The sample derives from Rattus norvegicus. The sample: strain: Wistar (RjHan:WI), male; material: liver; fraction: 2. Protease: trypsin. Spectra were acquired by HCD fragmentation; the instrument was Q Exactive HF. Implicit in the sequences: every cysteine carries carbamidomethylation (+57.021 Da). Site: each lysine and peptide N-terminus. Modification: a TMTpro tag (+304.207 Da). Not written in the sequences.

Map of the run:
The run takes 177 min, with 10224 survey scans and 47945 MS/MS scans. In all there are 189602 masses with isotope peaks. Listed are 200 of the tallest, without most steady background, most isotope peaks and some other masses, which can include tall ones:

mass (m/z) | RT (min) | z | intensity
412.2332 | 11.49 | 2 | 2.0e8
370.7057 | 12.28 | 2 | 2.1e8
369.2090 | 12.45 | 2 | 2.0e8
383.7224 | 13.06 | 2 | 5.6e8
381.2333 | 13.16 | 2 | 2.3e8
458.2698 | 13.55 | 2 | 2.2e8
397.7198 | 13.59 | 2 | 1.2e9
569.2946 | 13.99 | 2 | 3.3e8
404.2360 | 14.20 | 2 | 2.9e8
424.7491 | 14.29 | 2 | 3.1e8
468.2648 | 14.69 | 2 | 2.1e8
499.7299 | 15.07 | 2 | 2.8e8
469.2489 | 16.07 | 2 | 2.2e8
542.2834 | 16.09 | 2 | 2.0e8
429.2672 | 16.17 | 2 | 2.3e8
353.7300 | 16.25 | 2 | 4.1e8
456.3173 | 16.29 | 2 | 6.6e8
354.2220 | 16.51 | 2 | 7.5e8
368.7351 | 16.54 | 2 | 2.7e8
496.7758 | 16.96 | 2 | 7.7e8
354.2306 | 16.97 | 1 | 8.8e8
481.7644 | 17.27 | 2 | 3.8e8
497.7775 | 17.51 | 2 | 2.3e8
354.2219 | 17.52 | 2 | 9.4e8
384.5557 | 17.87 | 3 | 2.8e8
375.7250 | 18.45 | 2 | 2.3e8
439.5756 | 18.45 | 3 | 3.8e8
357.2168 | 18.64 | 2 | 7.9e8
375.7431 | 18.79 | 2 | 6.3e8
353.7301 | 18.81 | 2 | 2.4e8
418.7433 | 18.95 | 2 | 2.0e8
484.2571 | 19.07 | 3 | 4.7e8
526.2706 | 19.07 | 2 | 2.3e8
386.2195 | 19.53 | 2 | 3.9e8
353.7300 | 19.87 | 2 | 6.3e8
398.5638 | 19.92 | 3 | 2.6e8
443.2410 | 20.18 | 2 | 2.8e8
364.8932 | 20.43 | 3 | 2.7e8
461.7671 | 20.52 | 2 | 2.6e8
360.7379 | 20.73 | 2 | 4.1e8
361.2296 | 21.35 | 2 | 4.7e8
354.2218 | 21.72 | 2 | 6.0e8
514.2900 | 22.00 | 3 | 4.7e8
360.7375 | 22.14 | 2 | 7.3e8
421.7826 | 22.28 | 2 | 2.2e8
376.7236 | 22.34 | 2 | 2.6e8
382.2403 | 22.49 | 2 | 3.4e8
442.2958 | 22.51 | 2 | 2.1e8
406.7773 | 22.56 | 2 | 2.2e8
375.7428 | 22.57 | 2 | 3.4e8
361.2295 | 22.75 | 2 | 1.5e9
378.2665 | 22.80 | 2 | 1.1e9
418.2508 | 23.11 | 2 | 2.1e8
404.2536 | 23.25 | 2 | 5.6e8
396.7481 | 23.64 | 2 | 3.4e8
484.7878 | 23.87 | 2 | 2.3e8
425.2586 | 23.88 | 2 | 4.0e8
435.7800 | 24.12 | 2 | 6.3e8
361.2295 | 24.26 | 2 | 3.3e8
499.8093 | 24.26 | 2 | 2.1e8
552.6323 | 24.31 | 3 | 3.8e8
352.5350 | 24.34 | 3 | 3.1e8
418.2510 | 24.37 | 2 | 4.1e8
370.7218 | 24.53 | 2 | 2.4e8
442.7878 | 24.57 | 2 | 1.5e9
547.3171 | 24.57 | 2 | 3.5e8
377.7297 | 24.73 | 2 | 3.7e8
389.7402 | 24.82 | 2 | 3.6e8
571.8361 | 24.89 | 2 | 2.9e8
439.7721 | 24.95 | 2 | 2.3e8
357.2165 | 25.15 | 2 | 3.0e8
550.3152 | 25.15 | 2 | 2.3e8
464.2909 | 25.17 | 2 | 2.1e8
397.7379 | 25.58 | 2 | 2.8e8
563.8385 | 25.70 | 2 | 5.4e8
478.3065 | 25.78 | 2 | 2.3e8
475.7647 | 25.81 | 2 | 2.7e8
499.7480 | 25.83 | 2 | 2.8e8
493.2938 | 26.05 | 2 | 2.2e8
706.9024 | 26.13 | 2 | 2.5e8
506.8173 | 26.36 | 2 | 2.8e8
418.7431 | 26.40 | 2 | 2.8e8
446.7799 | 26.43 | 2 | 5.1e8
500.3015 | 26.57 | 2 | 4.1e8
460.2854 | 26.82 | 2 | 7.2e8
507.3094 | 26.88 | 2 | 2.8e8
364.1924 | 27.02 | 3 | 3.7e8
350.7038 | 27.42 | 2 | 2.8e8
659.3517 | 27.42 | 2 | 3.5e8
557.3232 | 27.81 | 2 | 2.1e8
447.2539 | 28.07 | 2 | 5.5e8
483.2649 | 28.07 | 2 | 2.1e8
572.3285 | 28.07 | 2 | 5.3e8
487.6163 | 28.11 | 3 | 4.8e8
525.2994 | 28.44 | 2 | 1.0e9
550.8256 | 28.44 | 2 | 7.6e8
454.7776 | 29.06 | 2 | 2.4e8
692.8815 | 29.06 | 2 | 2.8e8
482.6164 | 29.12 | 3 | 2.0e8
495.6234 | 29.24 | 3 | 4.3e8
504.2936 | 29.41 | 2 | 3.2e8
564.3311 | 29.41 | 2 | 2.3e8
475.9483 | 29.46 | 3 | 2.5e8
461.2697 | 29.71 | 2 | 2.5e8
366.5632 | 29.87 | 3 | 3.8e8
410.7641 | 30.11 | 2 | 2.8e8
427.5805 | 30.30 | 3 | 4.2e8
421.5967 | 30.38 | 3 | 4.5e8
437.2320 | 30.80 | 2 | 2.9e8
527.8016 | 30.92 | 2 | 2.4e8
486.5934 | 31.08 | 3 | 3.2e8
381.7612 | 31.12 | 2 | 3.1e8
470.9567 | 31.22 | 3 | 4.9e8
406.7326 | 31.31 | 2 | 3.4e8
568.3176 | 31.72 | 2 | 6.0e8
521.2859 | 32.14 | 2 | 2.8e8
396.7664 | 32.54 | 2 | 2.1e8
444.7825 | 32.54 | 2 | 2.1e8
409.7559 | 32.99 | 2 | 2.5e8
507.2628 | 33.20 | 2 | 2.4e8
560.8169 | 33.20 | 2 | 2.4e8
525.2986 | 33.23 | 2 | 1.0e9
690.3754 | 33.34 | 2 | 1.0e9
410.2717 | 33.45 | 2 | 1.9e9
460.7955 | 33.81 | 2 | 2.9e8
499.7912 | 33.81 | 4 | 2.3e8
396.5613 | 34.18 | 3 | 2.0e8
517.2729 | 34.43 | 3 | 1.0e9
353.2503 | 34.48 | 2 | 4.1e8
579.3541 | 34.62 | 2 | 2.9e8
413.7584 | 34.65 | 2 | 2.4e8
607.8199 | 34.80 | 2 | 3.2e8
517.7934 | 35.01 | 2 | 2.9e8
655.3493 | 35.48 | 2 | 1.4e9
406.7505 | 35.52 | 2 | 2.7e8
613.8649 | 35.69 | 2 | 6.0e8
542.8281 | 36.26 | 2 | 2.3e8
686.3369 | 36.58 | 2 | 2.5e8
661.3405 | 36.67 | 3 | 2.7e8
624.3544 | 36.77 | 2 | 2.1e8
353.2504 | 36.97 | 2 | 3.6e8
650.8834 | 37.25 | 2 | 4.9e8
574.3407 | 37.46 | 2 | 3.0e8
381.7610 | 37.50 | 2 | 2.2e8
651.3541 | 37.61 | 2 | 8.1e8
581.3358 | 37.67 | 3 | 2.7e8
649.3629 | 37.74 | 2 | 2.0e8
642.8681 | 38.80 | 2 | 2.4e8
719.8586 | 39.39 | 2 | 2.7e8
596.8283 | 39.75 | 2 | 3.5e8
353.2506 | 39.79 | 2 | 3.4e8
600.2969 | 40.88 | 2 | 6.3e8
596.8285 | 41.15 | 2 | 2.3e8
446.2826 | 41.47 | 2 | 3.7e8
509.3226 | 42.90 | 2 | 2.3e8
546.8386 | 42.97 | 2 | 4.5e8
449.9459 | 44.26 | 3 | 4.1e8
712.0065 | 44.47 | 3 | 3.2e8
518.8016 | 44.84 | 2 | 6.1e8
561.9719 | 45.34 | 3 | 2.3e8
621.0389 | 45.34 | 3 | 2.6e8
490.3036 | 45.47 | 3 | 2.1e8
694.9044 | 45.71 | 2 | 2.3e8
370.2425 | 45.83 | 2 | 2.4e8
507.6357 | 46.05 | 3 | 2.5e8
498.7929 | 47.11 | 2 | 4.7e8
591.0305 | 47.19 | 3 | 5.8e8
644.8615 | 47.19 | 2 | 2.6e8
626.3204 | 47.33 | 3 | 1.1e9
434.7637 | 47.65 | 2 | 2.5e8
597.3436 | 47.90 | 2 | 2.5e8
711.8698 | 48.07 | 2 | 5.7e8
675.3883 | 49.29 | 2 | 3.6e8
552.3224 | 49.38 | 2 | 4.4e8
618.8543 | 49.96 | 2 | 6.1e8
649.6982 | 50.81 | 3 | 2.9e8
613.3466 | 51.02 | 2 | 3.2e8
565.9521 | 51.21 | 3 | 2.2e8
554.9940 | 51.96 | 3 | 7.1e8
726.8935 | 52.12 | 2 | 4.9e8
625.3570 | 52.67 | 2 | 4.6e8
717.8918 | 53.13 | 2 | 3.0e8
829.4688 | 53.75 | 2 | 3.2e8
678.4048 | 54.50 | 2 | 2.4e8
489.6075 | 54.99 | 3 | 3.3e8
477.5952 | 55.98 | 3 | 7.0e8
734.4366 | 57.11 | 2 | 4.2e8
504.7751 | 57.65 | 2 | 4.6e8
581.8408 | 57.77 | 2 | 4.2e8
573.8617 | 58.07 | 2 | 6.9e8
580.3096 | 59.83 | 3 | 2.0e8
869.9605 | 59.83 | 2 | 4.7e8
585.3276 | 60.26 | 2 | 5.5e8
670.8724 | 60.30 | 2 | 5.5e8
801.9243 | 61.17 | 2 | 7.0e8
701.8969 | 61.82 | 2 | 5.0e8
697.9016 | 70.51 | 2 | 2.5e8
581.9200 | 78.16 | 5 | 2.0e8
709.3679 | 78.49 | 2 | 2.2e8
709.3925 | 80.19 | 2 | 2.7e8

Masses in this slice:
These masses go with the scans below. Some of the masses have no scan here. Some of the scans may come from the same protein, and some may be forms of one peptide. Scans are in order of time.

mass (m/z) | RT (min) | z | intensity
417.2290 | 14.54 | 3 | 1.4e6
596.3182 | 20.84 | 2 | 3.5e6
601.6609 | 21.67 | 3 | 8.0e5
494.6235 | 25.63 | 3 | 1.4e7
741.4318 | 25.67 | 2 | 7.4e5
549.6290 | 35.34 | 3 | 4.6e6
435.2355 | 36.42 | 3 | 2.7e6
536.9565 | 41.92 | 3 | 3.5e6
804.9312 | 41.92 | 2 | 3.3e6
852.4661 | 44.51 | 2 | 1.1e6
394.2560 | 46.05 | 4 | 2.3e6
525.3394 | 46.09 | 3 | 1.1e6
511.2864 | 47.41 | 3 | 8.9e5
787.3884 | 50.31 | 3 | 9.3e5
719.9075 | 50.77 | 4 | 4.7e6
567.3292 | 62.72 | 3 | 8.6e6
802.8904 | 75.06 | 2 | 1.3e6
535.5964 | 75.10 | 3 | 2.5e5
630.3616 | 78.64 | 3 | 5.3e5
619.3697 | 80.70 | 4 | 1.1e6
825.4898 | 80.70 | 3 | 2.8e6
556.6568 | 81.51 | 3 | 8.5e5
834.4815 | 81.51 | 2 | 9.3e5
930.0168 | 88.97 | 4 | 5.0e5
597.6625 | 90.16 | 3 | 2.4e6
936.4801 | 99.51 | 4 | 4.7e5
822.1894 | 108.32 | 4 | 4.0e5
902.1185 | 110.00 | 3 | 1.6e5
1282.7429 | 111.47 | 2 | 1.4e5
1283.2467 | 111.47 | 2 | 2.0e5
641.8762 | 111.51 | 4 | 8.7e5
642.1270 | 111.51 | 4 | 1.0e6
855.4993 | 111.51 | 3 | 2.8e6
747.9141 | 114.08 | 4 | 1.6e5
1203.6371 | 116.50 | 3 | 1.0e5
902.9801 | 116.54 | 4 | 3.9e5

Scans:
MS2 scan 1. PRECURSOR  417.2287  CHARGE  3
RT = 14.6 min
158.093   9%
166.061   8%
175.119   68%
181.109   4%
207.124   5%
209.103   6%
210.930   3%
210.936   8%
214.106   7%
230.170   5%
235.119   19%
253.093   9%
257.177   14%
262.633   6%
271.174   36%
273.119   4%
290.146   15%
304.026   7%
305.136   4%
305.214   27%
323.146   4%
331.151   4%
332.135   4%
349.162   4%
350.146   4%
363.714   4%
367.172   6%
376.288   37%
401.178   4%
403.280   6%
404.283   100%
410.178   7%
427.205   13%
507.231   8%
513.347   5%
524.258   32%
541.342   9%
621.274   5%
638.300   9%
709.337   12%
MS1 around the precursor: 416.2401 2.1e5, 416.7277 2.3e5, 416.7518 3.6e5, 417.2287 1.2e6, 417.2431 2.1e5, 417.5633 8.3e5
Proposed peptide: VHANPHDR, probability 99%
Protein: Apoptotic chromatin condensation inducer in the nucleus (Acin1, E9PST5)
Labelled peaks:
158.093   9% y1-17
166.061   8% ?
175.119   68% y1
181.109   4% int. HA-28
207.124   5% int. PH-28
209.103   6% int. HA
210.930   3% ?
210.936   8% ?
214.106   7% y3(2+)
230.170   5% ?
235.119   19% int. PH
253.093   9% int. HD
257.177   14% ?
262.633   6% y4(2+)
271.174   36% b2(2+)
273.119   4% y2-17
290.146   15% y2
304.026   7% ?
305.136   4% ?
305.214   27% whole tag
323.146   4% int. HAN
331.151   4% ?
332.135   4% ?
349.162   4% int. NPH
350.146   4% int. PHD
363.714   4% b4(2+)
367.172   6% ?
376.288   37% a1
401.178   4% ?
403.280   6% ?
404.283   100% b1
410.178   7% y3-17
427.205   13% y3
507.231   8% y4-17
513.347   5% a2
524.258   32% y4
541.342   9% b2
621.274   5% y5-17
638.300   9% y5
709.337   12% y6

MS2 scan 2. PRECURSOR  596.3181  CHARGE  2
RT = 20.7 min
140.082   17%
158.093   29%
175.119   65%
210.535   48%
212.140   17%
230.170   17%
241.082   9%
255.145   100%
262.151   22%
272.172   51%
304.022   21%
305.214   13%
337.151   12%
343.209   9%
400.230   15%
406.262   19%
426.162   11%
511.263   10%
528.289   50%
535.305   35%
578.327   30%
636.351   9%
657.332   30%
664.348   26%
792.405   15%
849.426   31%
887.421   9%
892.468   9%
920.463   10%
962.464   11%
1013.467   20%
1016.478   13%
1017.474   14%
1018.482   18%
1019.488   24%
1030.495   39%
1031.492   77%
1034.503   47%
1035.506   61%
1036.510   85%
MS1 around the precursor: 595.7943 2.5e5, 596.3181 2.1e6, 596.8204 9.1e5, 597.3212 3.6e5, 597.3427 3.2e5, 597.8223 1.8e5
Proposed peptide: TEEQGAPR, probability 99%
Protein: Apoptotic chromatin condensation inducer in the nucleus (Acin1, E9PST5)
Labelled peaks:
140.082   17% ?
158.093   29% y1-17
175.119   65% y1
210.535   48% ?
212.140   17% ?
230.170   17% ?
241.082   9% ?
255.145   100% y2-17
262.151   22% ?
272.172   51% y2
304.022   21% ?
305.214   13% whole tag
337.151   12% ?
343.209   9% y3
400.230   15% y4
406.262   19% b1
426.162   11% ?
511.263   10% y5-17
528.289   50% y5
535.305   35% b2
578.327   30% ?
636.351   9% a3
657.332   30% y6
664.348   26% b3
792.405   15% b4
849.426   31% b5
887.421   9% ?
892.468   9% a6
920.463   10% b6
962.464   11% ?
1013.467   20% ?
1016.478   13% ?
1017.474   14% ?
1018.482   18% ?
1019.488   24% ?
1030.495   39% ?
1031.492   77% ?
1034.503   47% ?
1035.506   61% ?
1036.510   85% ?

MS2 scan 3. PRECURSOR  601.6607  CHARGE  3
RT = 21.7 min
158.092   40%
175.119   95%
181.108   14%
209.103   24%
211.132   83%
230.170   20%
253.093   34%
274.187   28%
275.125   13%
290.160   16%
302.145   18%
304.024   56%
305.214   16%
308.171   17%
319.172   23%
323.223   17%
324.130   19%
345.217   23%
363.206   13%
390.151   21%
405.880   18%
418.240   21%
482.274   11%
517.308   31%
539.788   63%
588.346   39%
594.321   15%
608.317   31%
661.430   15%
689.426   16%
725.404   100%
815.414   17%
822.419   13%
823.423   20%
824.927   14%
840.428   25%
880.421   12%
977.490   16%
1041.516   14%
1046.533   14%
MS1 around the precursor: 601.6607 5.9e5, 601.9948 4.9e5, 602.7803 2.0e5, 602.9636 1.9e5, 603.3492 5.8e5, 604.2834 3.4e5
Proposed peptide: RVEHHDHAVVSGR, probability 99%
Protein: Apoptosis-inducing factor 1, mitochondrial (Aifm1, Q9JM53)
Labelled peaks:
158.092   40% y1-17
175.119   95% y1
181.108   14% int. HA-28
209.103   24% int. HA
211.132   83% ?
230.170   20% ?
253.093   34% int. HD
274.187   28% ?
275.125   13% int. HH
290.160   16% ?
302.145   18% y3-17
304.024   56% ?
305.214   16% whole tag
308.171   17% int. HAV
319.172   23% y3
323.223   17% ?
324.130   19% int. DHA
345.217   23% b3(2+)
363.206   13% y7(2+)
390.151   21% int. HHD
405.880   18% ?
418.240   21% y4
482.274   11% b5(2+)
517.308   31% y5
539.788   63% b6(2+)
588.346   39% y6
594.321   15% ?
608.317   31% b7(2+)
661.430   15% a3
689.426   16% b3
725.404   100% y7
815.414   17% ?
822.419   13% y8-18
823.423   20% ?
824.927   14% ?
840.428   25% y8
880.421   12% ?
977.490   16% y9
1041.516   14% ?
1046.533   14% ?

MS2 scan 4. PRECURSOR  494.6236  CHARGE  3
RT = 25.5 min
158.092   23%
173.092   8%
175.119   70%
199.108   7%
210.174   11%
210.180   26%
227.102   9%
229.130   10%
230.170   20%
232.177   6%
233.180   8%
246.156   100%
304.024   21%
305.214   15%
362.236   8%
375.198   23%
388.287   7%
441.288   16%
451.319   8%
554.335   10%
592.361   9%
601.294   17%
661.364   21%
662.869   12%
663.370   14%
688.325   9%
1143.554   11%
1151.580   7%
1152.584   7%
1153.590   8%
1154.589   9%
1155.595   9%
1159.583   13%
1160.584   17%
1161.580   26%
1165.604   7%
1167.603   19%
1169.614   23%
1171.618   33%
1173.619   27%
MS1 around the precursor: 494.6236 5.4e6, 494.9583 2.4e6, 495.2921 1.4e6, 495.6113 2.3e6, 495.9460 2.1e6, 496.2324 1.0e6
Proposed peptide: GKSPEEAR, probability 99%
Protein: Glucose-6-phosphate isomerase (Gpi, Q6P6V0)
Labelled peaks:
158.092   23% y1-17
173.092   8% ?
175.119   70% y1
199.108   7% int. PE-28
210.174   11% ?
210.180   26% ?
227.102   9% int. PE
229.130   10% y2-17
230.170   20% ?
232.177   6% ?
233.180   8% ?
246.156   100% y2
304.024   21% ?
305.214   15% whole tag
362.236   8% b1
375.198   23% y3
388.287   7% ?
441.288   16% b3(2+)
451.319   8% ?
554.335   10% b5(2+)
592.361   9% ?
601.294   17% y5
661.364   21% ?
662.869   12% ?
663.370   14% ?
688.325   9% y6
1143.554   11% ?
1151.580   7% ?
1152.584   7% ?
1153.590   8% ?
1154.589   9% ?
1155.595   9% ?
1159.583   13% ?
1160.584   17% ?
1161.580   26% ?
1165.604   7% ?
1167.603   19% ?
1169.614   23% ?
1171.618   33% ?
1173.619   27% ?

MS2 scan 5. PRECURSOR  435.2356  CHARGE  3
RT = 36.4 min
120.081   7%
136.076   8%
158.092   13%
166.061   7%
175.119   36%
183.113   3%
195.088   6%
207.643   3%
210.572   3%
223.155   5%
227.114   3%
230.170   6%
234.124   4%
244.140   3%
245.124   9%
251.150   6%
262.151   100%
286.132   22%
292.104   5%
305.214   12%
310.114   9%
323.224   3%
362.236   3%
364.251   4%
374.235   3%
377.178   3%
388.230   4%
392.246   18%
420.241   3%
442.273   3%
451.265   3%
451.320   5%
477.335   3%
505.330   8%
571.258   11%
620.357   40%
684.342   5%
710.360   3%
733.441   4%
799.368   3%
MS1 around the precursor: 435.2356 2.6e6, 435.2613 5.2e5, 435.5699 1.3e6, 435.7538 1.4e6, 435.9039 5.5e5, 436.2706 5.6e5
Proposed peptide: SLDLHGDSR, probability 99%
Protein: Carboxylesterase 1E (Ces1e, Q63108)
Labelled peaks:
120.081   7% ?
136.076   8% ?
158.092   13% y1-17
166.061   7% ?
175.119   36% y1
183.113   3% ?
195.088   6% int. HG
207.643   3% ?
210.572   3% ?
223.155   5% int. LH-28
227.114   3% ?
230.170   6% ?
234.124   4% ?
244.140   3% y2-18
245.124   9% y2-17
251.150   6% int. LH
262.151   100% y2
286.132   22% y5(2+)
292.104   5% ?
305.214   12% whole tag
310.114   9% int. HGD
323.224   3% ?
362.236   3% ?
364.251   4% a1
374.235   3% ?
377.178   3% y3
388.230   4% ?
392.246   18% b1
420.241   3% ?
442.273   3% ?
451.265   3% ?
451.320   5% ?
477.335   3% a2
505.330   8% b2
571.258   11% y5
620.357   40% b3
684.342   5% y6
710.360   3% ?
733.441   4% b4
799.368   3% y7

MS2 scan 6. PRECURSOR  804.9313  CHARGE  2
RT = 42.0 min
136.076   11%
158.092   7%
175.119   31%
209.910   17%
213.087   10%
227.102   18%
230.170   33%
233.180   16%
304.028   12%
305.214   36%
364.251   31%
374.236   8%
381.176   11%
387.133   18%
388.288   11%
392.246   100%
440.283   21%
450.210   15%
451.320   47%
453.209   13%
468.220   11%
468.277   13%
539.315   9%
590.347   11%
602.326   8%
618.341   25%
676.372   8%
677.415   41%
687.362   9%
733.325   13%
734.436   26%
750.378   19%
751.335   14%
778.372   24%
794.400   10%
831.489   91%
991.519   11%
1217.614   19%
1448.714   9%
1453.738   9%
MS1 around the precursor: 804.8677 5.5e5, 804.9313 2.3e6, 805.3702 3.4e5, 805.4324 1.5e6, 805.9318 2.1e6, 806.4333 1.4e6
Proposed peptide: SPECPGPEK, probability 99%
Protein: Fetuin-B (Fetub, Q9QX79)
Labelled peaks:
136.076   11% ?
158.092   7% ?
175.119   31% ?
209.910   17% ?
213.087   10% ?
227.102   18% int. PE
230.170   33% ?
233.180   16% ?
304.028   12% ?
305.214   36% whole tag
364.251   31% a1
374.236   8% ?
381.176   11% int. PGPE
387.133   18% int. PEC
388.288   11% ?
392.246   100% b1
440.283   21% ?
450.210   15% ?
451.320   47% y1
453.209   13% ?
468.220   11% ?
468.277   13% ?
539.315   9% ?
590.347   11% a3
602.326   8% ?
618.341   25% b3
676.372   8% ?
677.415   41% y3
687.362   9% ?
733.325   13% ?
734.436   26% y4
750.378   19% a4
751.335   14% ?
778.372   24% b4
794.400   10% ?
831.489   91% y5
991.519   11% y6
1217.614   19% y8
1448.714   9% ?
1453.738   9% ?

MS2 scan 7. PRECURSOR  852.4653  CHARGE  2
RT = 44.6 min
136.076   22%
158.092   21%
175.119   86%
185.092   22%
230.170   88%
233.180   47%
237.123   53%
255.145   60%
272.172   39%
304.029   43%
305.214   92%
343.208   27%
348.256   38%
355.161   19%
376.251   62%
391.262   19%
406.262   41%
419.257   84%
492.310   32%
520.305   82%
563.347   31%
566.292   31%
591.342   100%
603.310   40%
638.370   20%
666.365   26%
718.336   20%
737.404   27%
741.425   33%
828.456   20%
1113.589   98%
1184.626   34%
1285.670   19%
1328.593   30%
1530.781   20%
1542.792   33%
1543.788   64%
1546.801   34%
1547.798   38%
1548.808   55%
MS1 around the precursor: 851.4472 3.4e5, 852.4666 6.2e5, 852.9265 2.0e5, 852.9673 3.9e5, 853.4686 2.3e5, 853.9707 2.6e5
Proposed peptide: NTAPTSSPSITAPR, probability 99%
Protein: Fetuin-B (Fetub, Q9QX79)
Labelled peaks:
136.076   22% ?
158.092   21% y1-17
175.119   86% y1
185.092   22% int. SP
230.170   88% ?
233.180   47% ?
237.123   53% ?
255.145   60% y2-17
272.172   39% y2
304.029   43% ?
305.214   92% whole tag
343.208   27% y3
348.256   38% ?
355.161   19% ?
376.251   62% ?
391.262   19% a1
406.262   41% ?
419.257   84% b1
492.310   32% a2
520.305   82% b2
563.347   31% a3
566.292   31% ?
591.342   100% b3
603.310   40% ?
638.370   20% ?
666.365   26% ?
718.336   20% ?
737.404   27% ?
741.425   33% y7
828.456   20% y8
1113.589   98% y11
1184.626   34% y12
1285.670   19% y13
1328.593   30% ?
1530.781   20% ?
1542.792   33% ?
1543.788   64% ?
1546.801   34% ?
1547.798   38% ?
1548.808   55% ?

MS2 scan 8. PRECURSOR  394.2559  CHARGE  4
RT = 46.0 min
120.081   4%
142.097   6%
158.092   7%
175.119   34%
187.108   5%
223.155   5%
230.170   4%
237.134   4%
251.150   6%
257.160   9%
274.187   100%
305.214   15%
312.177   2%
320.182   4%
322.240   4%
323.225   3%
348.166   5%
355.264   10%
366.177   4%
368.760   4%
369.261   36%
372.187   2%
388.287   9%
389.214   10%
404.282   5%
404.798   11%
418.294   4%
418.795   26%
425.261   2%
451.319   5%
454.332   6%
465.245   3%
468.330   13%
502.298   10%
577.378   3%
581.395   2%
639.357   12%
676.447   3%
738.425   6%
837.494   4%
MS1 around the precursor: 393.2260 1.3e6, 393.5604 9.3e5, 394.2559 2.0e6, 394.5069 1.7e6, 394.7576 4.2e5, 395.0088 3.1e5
Proposed peptide: KVVHLDVR, probability 99%
Protein: Apoptosis-inducing factor 1, mitochondrial (Aifm1, Q9JM53)
Labelled peaks:
120.081   4% ?
142.097   6% ?
158.092   7% y1-17
175.119   34% y1
187.108   5% ?
223.155   5% int. HL-28
230.170   4% ?
237.134   4% int. VH
251.150   6% int. HL
257.160   9% y2-17
274.187   100% y2
305.214   15% whole tag
312.177   2% ?
320.182   4% y5(2+)
322.240   4% ?
323.225   3% ?
348.166   5% ?
355.264   10% ?
366.177   4% int. HLD
368.760   4% ?
369.261   36% b1(2+)
372.187   2% y3-17
388.287   9% ?
389.214   10% y3
404.282   5% ?
404.798   11% ?
418.294   4% ?
418.795   26% b2(2+)
425.261   2% ?
451.319   5% ?
454.332   6% ?
465.245   3% int. VHLD
468.330   13% b3(2+)
502.298   10% y4
577.378   3% ?
581.395   2% ?
639.357   12% y5
676.447   3% ?
738.425   6% y6
837.494   4% y7

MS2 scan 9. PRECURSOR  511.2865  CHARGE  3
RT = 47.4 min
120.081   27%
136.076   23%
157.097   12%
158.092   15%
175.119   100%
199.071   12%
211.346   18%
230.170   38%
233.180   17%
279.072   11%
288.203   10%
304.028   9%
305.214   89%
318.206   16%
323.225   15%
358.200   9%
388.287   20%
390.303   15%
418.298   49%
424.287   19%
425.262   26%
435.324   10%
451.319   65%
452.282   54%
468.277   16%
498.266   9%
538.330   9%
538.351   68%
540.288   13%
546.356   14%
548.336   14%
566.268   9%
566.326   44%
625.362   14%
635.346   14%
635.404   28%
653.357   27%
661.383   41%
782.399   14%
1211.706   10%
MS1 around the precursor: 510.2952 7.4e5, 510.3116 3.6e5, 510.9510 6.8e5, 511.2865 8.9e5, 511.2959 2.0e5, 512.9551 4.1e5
Proposed peptide: FNSENPSK at M+1, probability 99%
Protein: Fetuin-B (Fetub, Q9QX79)
Labelled peaks:
120.081   27% immonium F
136.076   23% ?
157.097   12% ?
158.092   15% ?
175.119   100% ?
199.071   12% ?
211.346   18% ?
230.170   38% ?
233.180   17% ?
279.072   11% ?
288.203   10% ?
304.028   9% ?
305.214   89% whole tag
318.206   16% y3(2+)
323.225   15% ?
358.200   9% ?
388.287   20% ?
390.303   15% ?
418.298   49% ?
424.287   19% a1
425.262   26% ?
435.324   10% ?
451.319   65% y1
452.282   54% b1
468.277   16% ?
498.266   9% ?
538.330   9% a2
538.351   68% y2
540.288   13% y7(2+)
546.356   14% ?
548.336   14% ?
566.268   9% ?
566.326   44% b2
625.362   14% a3
635.346   14% b3-18
635.404   28% y3
653.357   27% b3
661.383   41% ?
782.399   14% b4
1211.706   10% ?

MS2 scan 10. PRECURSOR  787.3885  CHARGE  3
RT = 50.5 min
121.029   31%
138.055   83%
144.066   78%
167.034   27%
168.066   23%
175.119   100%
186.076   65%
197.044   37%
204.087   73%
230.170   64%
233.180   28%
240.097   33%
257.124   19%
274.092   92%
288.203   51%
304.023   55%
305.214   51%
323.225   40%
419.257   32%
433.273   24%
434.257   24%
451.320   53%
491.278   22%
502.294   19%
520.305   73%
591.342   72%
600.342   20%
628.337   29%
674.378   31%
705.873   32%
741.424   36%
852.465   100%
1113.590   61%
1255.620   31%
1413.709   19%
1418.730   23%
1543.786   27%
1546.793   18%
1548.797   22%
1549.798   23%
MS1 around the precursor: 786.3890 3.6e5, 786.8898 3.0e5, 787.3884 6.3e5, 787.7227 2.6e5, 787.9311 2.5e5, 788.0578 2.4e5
Proposed peptide: no confident match

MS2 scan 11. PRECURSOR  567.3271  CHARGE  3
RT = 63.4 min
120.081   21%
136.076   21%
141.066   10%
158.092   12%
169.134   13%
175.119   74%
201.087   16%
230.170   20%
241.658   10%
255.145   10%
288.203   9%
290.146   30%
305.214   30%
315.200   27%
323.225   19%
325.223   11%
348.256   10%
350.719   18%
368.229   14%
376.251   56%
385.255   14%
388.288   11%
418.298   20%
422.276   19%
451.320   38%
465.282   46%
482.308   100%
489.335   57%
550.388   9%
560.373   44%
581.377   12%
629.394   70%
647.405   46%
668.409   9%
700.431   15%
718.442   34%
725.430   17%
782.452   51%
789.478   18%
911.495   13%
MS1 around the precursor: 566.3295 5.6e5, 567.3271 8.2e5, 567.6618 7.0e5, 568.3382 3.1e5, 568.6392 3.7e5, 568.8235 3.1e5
Proposed peptide: AIASAAEGGSVPPIR, probability 99%
Protein: Apoptosis-inducing factor 1, mitochondrial (Aifm1, Q9JM53)
Labelled peaks:
120.081   21% ?
136.076   21% ?
141.066   10% ?
158.092   12% y1-17
169.134   13% ?
175.119   74% y1
201.087   16% int. AE
230.170   20% ?
241.658   10% y4(2+)
255.145   10% ?
288.203   9% y2
290.146   30% ?
305.214   30% whole tag
315.200   27% ?
323.225   19% ?
325.223   11% ?
348.256   10% a1
350.719   18% ?
368.229   14% y3-17
376.251   56% b1
385.255   14% y3
388.288   11% ?
418.298   20% ?
422.276   19% ?
451.320   38% ?
465.282   46% y4-17
482.308   100% y4
489.335   57% b2
550.388   9% ?
560.373   44% b3
581.377   12% y5
629.394   70% b4-18
647.405   46% b4
668.409   9% y6
700.431   15% b5-18
718.442   34% b5
725.430   17% y7
782.452   51% y8
789.478   18% b6
911.495   13% y9

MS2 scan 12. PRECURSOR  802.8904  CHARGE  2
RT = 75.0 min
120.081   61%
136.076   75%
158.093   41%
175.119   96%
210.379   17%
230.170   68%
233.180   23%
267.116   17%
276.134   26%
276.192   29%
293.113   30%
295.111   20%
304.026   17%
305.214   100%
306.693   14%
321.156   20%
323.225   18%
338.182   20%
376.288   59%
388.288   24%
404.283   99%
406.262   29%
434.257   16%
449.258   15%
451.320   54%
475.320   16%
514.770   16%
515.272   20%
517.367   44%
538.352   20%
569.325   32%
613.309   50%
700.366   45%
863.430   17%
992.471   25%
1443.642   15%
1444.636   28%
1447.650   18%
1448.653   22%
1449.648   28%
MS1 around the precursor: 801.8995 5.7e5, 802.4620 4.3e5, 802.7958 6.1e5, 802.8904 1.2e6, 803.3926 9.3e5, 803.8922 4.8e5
Proposed peptide: TYMYEFQYR, probability 99%
Protein: Carboxylesterase 1E (Ces1e, Q63108) (or a close relative)
Labelled peaks:
120.081   61% immonium F
136.076   75% immonium Y
158.093   41% y1-17
175.119   96% y1
210.379   17% ?
230.170   68% ?
233.180   23% ?
267.116   17% ?
276.134   26% ?
276.192   29% ?
293.113   30% ?
295.111   20% ?
304.026   17% ?
305.214   100% whole tag
306.693   14% ?
321.156   20% y2-17
323.225   18% ?
338.182   20% y2
376.288   59% ?
388.288   24% ?
404.283   99% ?
406.262   29% b1
434.257   16% ?
449.258   15% ?
451.320   54% ?
475.320   16% ?
514.770   16% ?
515.272   20% ?
517.367   44% ?
538.352   20% ?
569.325   32% b2
613.309   50% y4
700.366   45% b3
863.430   17% b4
992.471   25% b5
1443.642   15% ?
1444.636   28% ?
1447.650   18% ?
1448.653   22% ?
1449.648   28% ?

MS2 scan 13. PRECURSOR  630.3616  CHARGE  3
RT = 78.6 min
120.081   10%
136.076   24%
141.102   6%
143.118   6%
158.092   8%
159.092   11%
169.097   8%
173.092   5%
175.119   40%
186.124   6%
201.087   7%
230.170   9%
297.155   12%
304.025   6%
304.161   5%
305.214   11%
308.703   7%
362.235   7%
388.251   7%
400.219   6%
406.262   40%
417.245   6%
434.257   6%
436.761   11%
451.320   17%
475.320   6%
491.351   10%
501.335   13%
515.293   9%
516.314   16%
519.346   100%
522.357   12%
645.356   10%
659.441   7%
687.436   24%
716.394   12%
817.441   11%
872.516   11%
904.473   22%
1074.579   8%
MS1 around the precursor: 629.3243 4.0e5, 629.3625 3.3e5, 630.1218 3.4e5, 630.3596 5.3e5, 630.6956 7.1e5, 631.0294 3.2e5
Proposed peptide: TLPAQGLSTAEVLER, probability 99%
Protein: Sphingosine-1-phosphate lyase 1 (Sgpl1, Q8CHN6)
Labelled peaks:
120.081   10% ?
136.076   24% ?
141.102   6% int. PA-28
143.118   6% ?
158.092   8% y1-17
159.092   11% ?
169.097   8% int. PA
173.092   5% int. TA
175.119   40% y1
186.124   6% ?
201.087   7% int. AE
230.170   9% ?
297.155   12% int. PAQ
304.025   6% ?
304.161   5% y2
305.214   11% whole tag
308.703   7% ?
362.235   7% ?
388.251   7% ?
400.219   6% y3-17
406.262   40% b1
417.245   6% y3
434.257   6% ?
436.761   11% ?
451.320   17% ?
475.320   6% ?
491.351   10% a2
501.335   13% b2-18
515.293   9% ?
516.314   16% y4
519.346   100% b2
522.357   12% ?
645.356   10% y5
659.441   7% a4
687.436   24% b4
716.394   12% y6
817.441   11% y7
872.516   11% b6
904.473   22% y8
1074.579   8% y10

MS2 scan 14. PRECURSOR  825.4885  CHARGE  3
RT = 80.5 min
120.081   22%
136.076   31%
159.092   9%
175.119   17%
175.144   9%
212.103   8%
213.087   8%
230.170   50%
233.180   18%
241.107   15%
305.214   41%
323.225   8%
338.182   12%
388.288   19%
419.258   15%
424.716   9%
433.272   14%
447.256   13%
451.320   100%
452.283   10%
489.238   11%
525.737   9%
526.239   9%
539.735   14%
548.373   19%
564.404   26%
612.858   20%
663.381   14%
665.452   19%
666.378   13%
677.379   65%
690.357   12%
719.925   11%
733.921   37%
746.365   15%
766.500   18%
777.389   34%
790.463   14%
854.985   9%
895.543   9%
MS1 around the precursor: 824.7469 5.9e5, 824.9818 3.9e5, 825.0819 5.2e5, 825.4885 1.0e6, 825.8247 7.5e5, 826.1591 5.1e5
Proposed peptide: QKTEEELLETTLK, probability 99%
Protein: Carboxylesterase 1E (Ces1e, Q63108)
Labelled peaks:
120.081   22% ?
136.076   31% ?
159.092   9% ?
175.119   17% ?
175.144   9% ?
212.103   8% ?
213.087   8% ?
230.170   50% ?
233.180   18% ?
241.107   15% ?
305.214   41% whole tag
323.225   8% ?
338.182   12% ?
388.288   19% ?
419.258   15% ?
424.716   9% ?
433.272   14% b1
447.256   13% ?
451.320   100% y1
452.283   10% ?
489.238   11% ?
525.737   9% ?
526.239   9% ?
539.735   14% ?
548.373   19% ?
564.404   26% y2
612.858   20% b5(2+)
663.381   14% ?
665.452   19% y3
666.378   13% ?
677.379   65% b6(2+)
690.357   12% ?
719.925   11% ?
733.921   37% b7(2+)
746.365   15% ?
766.500   18% y4
777.389   34% ?
790.463   14% b8(2+)
854.985   9% b9(2+)
895.543   9% y5

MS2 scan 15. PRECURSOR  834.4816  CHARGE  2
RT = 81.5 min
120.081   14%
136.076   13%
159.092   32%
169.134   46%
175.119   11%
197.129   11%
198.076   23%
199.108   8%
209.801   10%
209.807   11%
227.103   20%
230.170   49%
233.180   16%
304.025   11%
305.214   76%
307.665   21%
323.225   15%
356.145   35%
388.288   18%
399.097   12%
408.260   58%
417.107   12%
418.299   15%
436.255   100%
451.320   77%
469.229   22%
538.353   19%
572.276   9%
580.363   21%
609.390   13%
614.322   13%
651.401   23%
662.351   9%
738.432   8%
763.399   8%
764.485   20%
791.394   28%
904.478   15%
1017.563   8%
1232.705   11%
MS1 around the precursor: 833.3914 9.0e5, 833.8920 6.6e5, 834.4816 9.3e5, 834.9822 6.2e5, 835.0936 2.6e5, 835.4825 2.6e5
Proposed peptide: MPEEILAEK, probability 99%
Protein: Carboxylesterase 1E (Ces1e, Q63108)
Labelled peaks:
120.081   14% ?
136.076   13% ?
159.092   32% ?
169.134   46% ?
175.119   11% ?
197.129   11% ?
198.076   23% ?
199.108   8% ?
209.801   10% ?
209.807   11% ?
227.103   20% ?
230.170   49% ?
233.180   16% ?
304.025   11% ?
305.214   76% whole tag
307.665   21% ?
323.225   15% ?
356.145   35% int. PEE
388.288   18% ?
399.097   12% ?
408.260   58% a1
417.107   12% ?
418.299   15% ?
436.255   100% b1
451.320   77% y1
469.229   22% int. PEEI
538.353   19% ?
572.276   9% ?
580.363   21% y2
609.390   13% ?
614.322   13% ?
651.401   23% y3
662.351   9% b3
738.432   8% ?
763.399   8% a4
764.485   20% y4
791.394   28% b4
904.478   15% b5
1017.563   8% b6
1232.705   11% y8

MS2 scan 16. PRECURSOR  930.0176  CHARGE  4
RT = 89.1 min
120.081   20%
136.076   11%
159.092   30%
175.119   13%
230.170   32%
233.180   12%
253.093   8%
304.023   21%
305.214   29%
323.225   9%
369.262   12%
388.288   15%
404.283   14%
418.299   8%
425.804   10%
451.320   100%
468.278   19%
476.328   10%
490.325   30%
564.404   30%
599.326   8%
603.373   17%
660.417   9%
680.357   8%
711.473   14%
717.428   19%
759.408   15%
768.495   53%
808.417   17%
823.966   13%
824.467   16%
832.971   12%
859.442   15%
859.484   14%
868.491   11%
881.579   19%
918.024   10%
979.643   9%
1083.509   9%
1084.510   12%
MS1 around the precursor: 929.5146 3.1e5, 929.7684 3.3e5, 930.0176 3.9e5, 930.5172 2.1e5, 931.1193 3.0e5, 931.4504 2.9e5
Proposed peptide: KIEPELDGSSAVTSHDSSTNGLIGFIK at M+2, probability 95%
Protein: Glucose-6-phosphate isomerase (Gpi, Q6P6V0)
Labelled peaks:
120.081   20% immonium F
136.076   11% ?
159.092   30% ?
175.119   13% ?
230.170   32% ?
233.180   12% ?
253.093   8% int. HD
304.023   21% ?
305.214   29% whole tag
323.225   9% ?
369.262   12% b1(2+)
388.288   15% ?
404.283   14% ?
418.299   8% ?
425.804   10% b2(2+)
451.320   100% y1
468.278   19% ?
476.328   10% ?
490.325   30% b3(2+)
564.404   30% y2
599.326   8% ?
603.373   17% b5(2+)
660.417   9% ?
680.357   8% ?
711.473   14% y3
717.428   19% b7(2+)
759.408   15% ?
768.495   53% y4
808.417   17% ?
823.966   13% b10-18(2+)
824.467   16% b10-18(2+) isotope
832.971   12% b10(2+)
859.442   15% ?
859.484   14% b11-18(2+)
868.491   11% b11(2+)
881.579   19% y5
918.024   10% b12(2+)
979.643   9% b3
1083.509   9% ?
1084.510   12% ?

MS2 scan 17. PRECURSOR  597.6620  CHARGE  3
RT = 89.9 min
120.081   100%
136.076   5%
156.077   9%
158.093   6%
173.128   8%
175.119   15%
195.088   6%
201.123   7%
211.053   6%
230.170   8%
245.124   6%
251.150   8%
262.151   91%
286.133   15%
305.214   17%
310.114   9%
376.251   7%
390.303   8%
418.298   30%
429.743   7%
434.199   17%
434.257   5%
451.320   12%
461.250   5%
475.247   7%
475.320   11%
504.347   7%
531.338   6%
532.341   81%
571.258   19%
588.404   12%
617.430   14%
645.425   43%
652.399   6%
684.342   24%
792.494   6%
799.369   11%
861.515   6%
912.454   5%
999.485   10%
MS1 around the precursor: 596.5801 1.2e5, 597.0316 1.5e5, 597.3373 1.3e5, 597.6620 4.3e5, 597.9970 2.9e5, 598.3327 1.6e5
Compared with scan 5, the neutral mass is about 487.28 Da heavier. Recurring here: scan 5's y1, y2, y5, y5(2+), y6 and y7.
Proposed peptide: LNLFSLDLHGDSR, probability 99%
Protein: Carboxylesterase 1E (Ces1e, Q63108)
Labelled peaks:
120.081   100% immonium F
136.076   5% ?
156.077   9% ?
158.093   6% y1-17
173.128   8% int. SL-28
175.119   15% y1
195.088   6% int. HG
201.123   7% int. SL
211.053   6% ?
230.170   8% ?
245.124   6% y2-17
251.150   8% int. LH
262.151   91% y2
286.133   15% y5(2+)
305.214   17% whole tag
310.114   9% int. HGD
376.251   7% ?
390.303   8% a1
418.298   30% b1
429.743   7% ?
434.199   17% y4
434.257   5% ?
451.320   12% ?
461.250   5% ?
475.247   7% ?
475.320   11% ?
504.347   7% a2
531.338   6% ?
532.341   81% b2
571.258   19% y5
588.404   12% ?
617.430   14% a3
645.425   43% b3
652.399   6% ?
684.342   24% y6
792.494   6% b4
799.369   11% y7
861.515   6% b5-18
912.454   5% y8
999.485   10% y9

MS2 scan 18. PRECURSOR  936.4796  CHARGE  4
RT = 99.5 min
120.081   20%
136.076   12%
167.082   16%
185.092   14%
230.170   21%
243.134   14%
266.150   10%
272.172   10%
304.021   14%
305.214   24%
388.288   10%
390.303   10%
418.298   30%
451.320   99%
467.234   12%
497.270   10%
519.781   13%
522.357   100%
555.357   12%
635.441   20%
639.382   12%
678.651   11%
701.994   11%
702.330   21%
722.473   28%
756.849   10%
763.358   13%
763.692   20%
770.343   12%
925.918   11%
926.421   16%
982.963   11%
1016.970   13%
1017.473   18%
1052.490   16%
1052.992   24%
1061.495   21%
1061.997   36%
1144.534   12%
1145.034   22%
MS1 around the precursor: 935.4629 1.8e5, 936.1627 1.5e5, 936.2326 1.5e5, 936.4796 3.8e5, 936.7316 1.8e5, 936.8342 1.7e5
Proposed peptide: IHSMCPDCPHPVDLSAPSVLEAATESLAK at M+2, probability 90%
Protein: Fetuin-B (Fetub, Q9QX79)
Labelled peaks:
120.081   20% ?
136.076   12% ?
167.082   16% int. PS-18
185.092   14% int. PS
230.170   21% ?
243.134   14% int. LE
266.150   10% ?
272.172   10% ?
304.021   14% ?
305.214   24% whole tag
388.288   10% ?
390.303   10% a1
418.298   30% b1
451.320   99% y1
467.234   12% b5(2+)
497.270   10% ?
519.781   13% ?
522.357   100% y2
555.357   12% b2
635.441   20% y3
639.382   12% ?
678.651   11% ?
701.994   11% ?
702.330   21% ?
722.473   28% y4
756.849   10% ?
763.358   13% ?
763.692   20% ?
770.343   12% b10(2+)
925.918   11% b13(2+)
926.421   16% b13(2+) isotope
982.963   11% ?
1016.970   13% b15-18(2+)
1017.473   18% b15-18(2+) isotope
1052.490   16% b16-18(2+)
1052.992   24% b16-18(2+) isotope
1061.495   21% b16(2+)
1061.997   36% b16(2+) isotope
1144.534   12% b18-18(2+)
1145.034   22% b18-18(2+) isotope

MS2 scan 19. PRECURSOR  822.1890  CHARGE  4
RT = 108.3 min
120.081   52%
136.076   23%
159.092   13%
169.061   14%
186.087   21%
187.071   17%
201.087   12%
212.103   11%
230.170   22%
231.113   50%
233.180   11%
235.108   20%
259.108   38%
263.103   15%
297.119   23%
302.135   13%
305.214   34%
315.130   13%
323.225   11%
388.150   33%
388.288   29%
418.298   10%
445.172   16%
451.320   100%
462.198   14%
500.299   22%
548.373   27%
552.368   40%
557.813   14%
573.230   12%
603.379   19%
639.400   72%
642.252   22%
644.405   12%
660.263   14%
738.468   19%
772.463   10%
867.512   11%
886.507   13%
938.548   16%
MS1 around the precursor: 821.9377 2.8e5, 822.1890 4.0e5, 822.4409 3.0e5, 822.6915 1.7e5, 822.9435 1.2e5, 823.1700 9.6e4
Proposed peptide: IEPELDGSSAVTSHDSSTN[Deamidated]GLIGFIK at M+2, probability 30%; IEPELDGSSAVTSHDSSTNGLIGFIK at M+3, probability 5%
Protein: Glucose-6-phosphate isomerase (Gpi, Q6P6V0), if the peptide is right
Labelled peaks, taking the likeliest candidate:
120.081   52% immonium F
136.076   23% ?
159.092   13% ?
169.061   14% ?
186.087   21% ?
187.071   17% ?
201.087   12% ?
212.103   11% ?
230.170   22% ?
231.113   50% ?
233.180   11% ?
235.108   20% ?
259.108   38% ?
263.103   15% ?
297.119   23% ?
302.135   13% ?
305.214   34% whole tag
315.130   13% ?
323.225   11% ?
388.150   33% ?
388.288   29% ?
418.298   10% b1
445.172   16% ?
451.320   100% y1
462.198   14% ?
500.299   22% ?
548.373   27% ?
552.368   40% ?
557.813   14% ?
573.230   12% ?
603.379   19% ?
639.400   72% ?
642.252   22% ?
644.405   12% b3
660.263   14% ?
738.468   19% ?
772.463   10% ?
867.512   11% ?
886.507   13% b5
938.548   16% ?

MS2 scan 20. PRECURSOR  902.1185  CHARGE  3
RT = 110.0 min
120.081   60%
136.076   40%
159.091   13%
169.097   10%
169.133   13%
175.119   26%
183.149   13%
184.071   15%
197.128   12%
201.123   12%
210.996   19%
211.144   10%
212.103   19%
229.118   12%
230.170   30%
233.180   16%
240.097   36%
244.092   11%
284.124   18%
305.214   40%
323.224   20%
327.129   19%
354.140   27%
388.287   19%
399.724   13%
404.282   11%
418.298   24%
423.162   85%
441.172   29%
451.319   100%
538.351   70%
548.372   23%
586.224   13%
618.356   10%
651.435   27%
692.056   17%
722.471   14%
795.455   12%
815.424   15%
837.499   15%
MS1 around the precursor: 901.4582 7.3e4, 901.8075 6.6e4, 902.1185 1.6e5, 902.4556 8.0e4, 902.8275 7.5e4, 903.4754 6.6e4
Proposed peptide: unidentified

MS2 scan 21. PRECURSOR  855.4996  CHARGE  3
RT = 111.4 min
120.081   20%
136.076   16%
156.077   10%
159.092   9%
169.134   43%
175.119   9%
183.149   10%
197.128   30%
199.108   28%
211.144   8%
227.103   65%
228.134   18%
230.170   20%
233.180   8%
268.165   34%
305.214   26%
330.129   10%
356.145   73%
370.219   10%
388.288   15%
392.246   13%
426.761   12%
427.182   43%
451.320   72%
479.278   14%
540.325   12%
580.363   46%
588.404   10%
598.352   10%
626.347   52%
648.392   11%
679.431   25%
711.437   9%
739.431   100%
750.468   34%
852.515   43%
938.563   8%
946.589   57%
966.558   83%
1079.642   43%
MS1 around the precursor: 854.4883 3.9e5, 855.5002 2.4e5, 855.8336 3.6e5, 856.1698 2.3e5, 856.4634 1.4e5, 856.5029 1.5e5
Proposed peptide: SSFLLNLPEEAIPVAVEK, probability 99%
Protein: Carboxylesterase 1E (Ces1e, Q63108)
Labelled peaks:
120.081   20% immonium F
136.076   16% ?
156.077   10% ?
159.092   9% ?
169.134   43% int. PV-28
175.119   9% ?
183.149   10% int. LP-28
197.128   30% int. PV
199.108   28% int. PE-28
211.144   8% int. LP
227.103   65% int. PE
228.134   18% int. LN
230.170   20% ?
233.180   8% ?
268.165   34% int. PVA
305.214   26% whole tag
330.129   10% int. EEA
356.145   73% int. PEE
370.219   10% ?
388.288   15% ?
392.246   13% b1
426.761   12% ?
427.182   43% int. PEEA
451.320   72% y1
479.278   14% b2
540.325   12% ?
580.363   46% y2
588.404   10% ?
598.352   10% a3
626.347   52% b3
648.392   11% ?
679.431   25% y3
711.437   9% a4
739.431   100% b4
750.468   34% y4
852.515   43% b5
938.563   8% a6
946.589   57% y6
966.558   83% b6
1079.642   43% b7

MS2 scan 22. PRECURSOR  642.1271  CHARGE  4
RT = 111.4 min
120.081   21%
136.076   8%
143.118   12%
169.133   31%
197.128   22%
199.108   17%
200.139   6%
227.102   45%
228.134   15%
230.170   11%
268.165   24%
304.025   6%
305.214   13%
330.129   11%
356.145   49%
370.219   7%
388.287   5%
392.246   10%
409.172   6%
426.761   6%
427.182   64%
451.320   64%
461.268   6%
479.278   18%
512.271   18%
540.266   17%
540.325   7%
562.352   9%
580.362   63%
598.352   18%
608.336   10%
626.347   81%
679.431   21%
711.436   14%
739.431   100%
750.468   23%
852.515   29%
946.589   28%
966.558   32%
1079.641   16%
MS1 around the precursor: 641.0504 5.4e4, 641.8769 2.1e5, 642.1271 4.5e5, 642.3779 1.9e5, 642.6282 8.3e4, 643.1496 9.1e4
Proposed peptide: SSFLLNLPEEAIPVAVEK at M+1, probability 99%
Protein: Carboxylesterase 1E (Ces1e, Q63108)
Labelled peaks:
120.081   21% immonium F
136.076   8% ?
143.118   12% ?
169.133   31% int. PV-28
197.128   22% int. PV
199.108   17% int. PE-28
200.139   6% int. LN-28
227.102   45% int. PE
228.134   15% int. LN
230.170   11% ?
268.165   24% int. PVA
304.025   6% ?
305.214   13% whole tag
330.129   11% int. EEA
356.145   49% int. PEE
370.219   7% ?
388.287   5% ?
392.246   10% b1
409.172   6% ?
426.761   6% ?
427.182   64% int. PEEA
451.320   64% y1
461.268   6% b2-18
479.278   18% b2
512.271   18% ?
540.266   17% int. PEEAI
540.325   7% ?
562.352   9% y2-18
580.362   63% y2
598.352   18% a3
608.336   10% b3-18
626.347   81% b3
679.431   21% y3
711.436   14% a4
739.431   100% b4
750.468   23% y4
852.515   29% b5
946.589   28% y6
966.558   32% b6
1079.641   16% b7

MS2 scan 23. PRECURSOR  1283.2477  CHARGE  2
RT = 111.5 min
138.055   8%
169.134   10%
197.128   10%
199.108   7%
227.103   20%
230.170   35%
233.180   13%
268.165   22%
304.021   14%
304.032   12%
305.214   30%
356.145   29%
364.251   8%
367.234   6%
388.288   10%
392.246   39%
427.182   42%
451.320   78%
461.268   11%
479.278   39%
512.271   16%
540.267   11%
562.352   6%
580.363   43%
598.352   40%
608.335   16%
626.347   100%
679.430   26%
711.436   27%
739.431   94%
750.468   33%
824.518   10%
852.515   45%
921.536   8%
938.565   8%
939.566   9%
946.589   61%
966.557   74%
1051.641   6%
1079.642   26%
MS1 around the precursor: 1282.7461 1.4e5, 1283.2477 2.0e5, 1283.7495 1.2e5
Proposed peptide: SSFLLNLPEEAIPVAVEK at M+1, probability 99%
Protein: Carboxylesterase 1E (Ces1e, Q63108)
Labelled peaks:
138.055   8% ?
169.134   10% int. PV-28
197.128   10% int. PV
199.108   7% int. PE-28
227.103   20% int. PE
230.170   35% ?
233.180   13% ?
268.165   22% int. PVA
304.021   14% ?
304.032   12% ?
305.214   30% whole tag
356.145   29% int. PEE
364.251   8% a1
367.234   6% int. PVAV
388.288   10% ?
392.246   39% b1
427.182   42% int. PEEA
451.320   78% y1
461.268   11% b2-18
479.278   39% b2
512.271   16% ?
540.267   11% int. PEEAI
562.352   6% y2-18
580.363   43% y2
598.352   40% a3
608.335   16% b3-18
626.347   100% b3
679.430   26% y3
711.436   27% a4
739.431   94% b4
750.468   33% y4
824.518   10% a5
852.515   45% b5
921.536   8% ?
938.565   8% a6
939.566   9% a6 isotope
946.589   61% y6
966.557   74% b6
1051.641   6% a7
1079.642   26% b7

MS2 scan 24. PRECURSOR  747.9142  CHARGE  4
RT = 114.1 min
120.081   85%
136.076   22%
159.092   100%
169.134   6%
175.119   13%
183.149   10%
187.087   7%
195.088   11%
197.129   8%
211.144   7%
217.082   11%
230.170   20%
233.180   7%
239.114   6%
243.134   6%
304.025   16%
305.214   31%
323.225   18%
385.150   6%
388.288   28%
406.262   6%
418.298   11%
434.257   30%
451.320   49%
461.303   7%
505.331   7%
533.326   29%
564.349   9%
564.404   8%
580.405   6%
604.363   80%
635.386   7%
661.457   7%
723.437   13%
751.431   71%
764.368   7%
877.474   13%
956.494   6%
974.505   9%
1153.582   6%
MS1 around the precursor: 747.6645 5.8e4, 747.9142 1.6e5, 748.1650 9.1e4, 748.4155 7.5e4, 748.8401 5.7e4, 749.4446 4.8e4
Proposed peptide: EVAFWSELLAMKPLHAGHTEL at M+1, probability 90%
Protein: Carboxylesterase 1E (Ces1e, Q63108)
Labelled peaks:
120.081   85% immonium F
136.076   22% ?
159.092   100% immonium W
169.134   6% ?
175.119   13% ?
183.149   10% int. PL-28
187.087   7% ?
195.088   11% int. GH
197.129   8% ?
211.144   7% int. PL
217.082   11% int. SE
230.170   20% ?
233.180   7% ?
239.114   6% int. HT
243.134   6% y2-18
304.025   16% ?
305.214   31% whole tag
323.225   18% ?
385.150   6% ?
388.288   28% ?
406.262   6% a1
418.298   11% ?
434.257   30% b1
451.320   49% ?
461.303   7% ?
505.331   7% a2
533.326   29% b2
564.349   9% int. MK
564.404   8% ?
580.405   6% ?
604.363   80% b3
635.386   7% int. AMK
661.457   7% ?
723.437   13% a4
751.431   71% b4
764.368   7% y7
877.474   13% ?
956.494   6% y9-18
974.505   9% y9
1153.582   6% b7

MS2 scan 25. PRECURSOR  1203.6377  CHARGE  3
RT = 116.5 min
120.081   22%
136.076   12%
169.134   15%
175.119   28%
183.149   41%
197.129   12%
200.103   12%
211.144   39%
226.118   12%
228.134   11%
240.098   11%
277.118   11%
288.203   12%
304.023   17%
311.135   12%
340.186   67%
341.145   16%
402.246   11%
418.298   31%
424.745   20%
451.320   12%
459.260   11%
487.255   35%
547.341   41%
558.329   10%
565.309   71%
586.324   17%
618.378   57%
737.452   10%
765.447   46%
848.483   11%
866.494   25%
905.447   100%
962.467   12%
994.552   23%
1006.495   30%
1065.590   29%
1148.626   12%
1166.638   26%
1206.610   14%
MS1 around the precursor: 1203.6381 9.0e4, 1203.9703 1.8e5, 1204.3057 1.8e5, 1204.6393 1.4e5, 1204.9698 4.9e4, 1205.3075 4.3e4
Proposed peptide: LEAFTQATPVPLEFVQQAQSLTPQDYNLR, probability 99%
Protein: Protein PRRC1 (Prrc1, Q3T1I4)
Labelled peaks:
120.081   22% immonium F
136.076   12% immonium Y
169.134   15% int. PV-28
175.119   28% y1
183.149   41% int. PL-28
197.129   12% int. PV
200.103   12% int. QA
211.144   39% int. PL
226.118   12% int. PQ
228.134   11% int. VQ
240.098   11% ?
277.118   11% int. EF
288.203   12% y2
304.023   17% ?
311.135   12% ?
340.186   67% int. PLE
341.145   16% int. PQD
402.246   11% y3
418.298   31% b1
424.745   20% ?
451.320   12% ?
459.260   11% ?
487.255   35% int. PLEF
547.341   41% b2
558.329   10% ?
565.309   71% y4
586.324   17% int. PLEFV
618.378   57% b3
737.452   10% a4
765.447   46% b4
848.483   11% b5-18
866.494   25% b5
905.447   100% y7
962.467   12% ?
994.552   23% b6
1006.495   30% y8
1065.590   29% b7
1148.626   12% b8-18
1166.638   26% b8
1206.610   14% y10

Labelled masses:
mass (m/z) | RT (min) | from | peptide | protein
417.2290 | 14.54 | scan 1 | VHANPHDR | Acin1
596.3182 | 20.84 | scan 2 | TEEQGAPR | Acin1
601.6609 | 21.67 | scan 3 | RVEHHDHAVVSGR | Aifm1
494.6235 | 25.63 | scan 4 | GKSPEEAR | Gpi
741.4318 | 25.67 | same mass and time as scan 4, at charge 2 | GKSPEEAR | Gpi
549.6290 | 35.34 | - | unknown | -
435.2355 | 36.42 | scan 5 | SLDLHGDSR | Ces1e
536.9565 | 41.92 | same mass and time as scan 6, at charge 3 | SPECPGPEK | Fetub
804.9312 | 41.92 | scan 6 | SPECPGPEK | Fetub
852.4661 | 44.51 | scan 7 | NTAPTSSPSITAPR | Fetub
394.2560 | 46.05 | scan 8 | KVVHLDVR | Aifm1
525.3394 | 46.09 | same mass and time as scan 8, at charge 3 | KVVHLDVR | Aifm1
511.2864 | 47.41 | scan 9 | FNSENPSK at M+1 | Fetub
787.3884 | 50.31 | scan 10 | unknown | -
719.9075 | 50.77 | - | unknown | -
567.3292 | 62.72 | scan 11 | AIASAAEGGSVPPIR | Aifm1
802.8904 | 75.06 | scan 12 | TYMYEFQYR | Ces1e (or a close relative)
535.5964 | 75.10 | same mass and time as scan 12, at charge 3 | TYMYEFQYR | Ces1e (or a close relative)
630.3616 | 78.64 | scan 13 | TLPAQGLSTAEVLER | Sgpl1
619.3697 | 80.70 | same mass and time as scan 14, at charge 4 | QKTEEELLETTLK | Ces1e
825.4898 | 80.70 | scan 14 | QKTEEELLETTLK | Ces1e
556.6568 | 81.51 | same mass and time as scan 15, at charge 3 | MPEEILAEK | Ces1e
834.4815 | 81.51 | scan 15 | MPEEILAEK | Ces1e
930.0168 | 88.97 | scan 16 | KIEPELDGSSAVTSHDSSTNGLIGFIK at M+2 | Gpi
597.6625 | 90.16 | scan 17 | LNLFSLDLHGDSR | Ces1e
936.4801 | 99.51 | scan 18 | IHSMCPDCPHPVDLSAPSVLEAATESLAK at M+2 | Fetub
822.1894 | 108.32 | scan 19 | IEPELDGSSAVTSHDSSTN[Deamidated]GLIGFIK at M+2 (only a guess) | Gpi, if the peptide is right
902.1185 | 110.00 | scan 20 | unknown | -
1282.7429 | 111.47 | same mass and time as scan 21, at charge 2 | SSFLLNLPEEAIPVAVEK | Ces1e
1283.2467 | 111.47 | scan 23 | SSFLLNLPEEAIPVAVEK at M+1 | Ces1e
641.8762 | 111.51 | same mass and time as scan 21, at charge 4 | SSFLLNLPEEAIPVAVEK | Ces1e
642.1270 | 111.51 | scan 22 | SSFLLNLPEEAIPVAVEK at M+1 | Ces1e
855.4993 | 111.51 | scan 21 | SSFLLNLPEEAIPVAVEK | Ces1e
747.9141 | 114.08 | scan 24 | EVAFWSELLAMKPLHAGHTEL at M+1 | Ces1e
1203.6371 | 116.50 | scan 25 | LEAFTQATPVPLEFVQQAQSLTPQDYNLR | Prrc1
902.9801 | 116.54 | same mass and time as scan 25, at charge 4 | LEAFTQATPVPLEFVQQAQSLTPQDYNLR | Prrc1

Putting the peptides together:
- Scans 1 and 2: 2 peptides of Apoptotic chromatin condensation inducer in the nucleus (Acin1, E9PST5). These scans cover residues 620-627 and 1108-1115 of its 1339 residues.
- Scans 3, 8 and 11: 3 peptides of Apoptosis-inducing factor 1, mitochondrial (Aifm1, Q9JM53). These scans cover residues 112-126, 231-238 and 450-462 of its 612 residues.
- Scans 4 and 16: 2 peptides of Glucose-6-phosphate isomerase (Gpi, Q6P6V0). These scans cover residues 439-446 and 524-550 of its 558 residues. Scan 19 may belong here too.
- Scans 5, 12, 14, 15, 17, 21, 22, 23 and 24: 7 peptides of Carboxylesterase 1E (Ces1e, Q63108). These scans cover residues 287-312, 330-338, 383-400, 442-450 and 541-561 of its 561 residues. 1 of the peptides could also come from a close relative.
- Scans 6, 7, 9 and 18: 4 peptides of Fetuin-B (Fetub, Q9QX79). These scans cover residues 150-186, 288-301 and 366-374 of its 378 residues.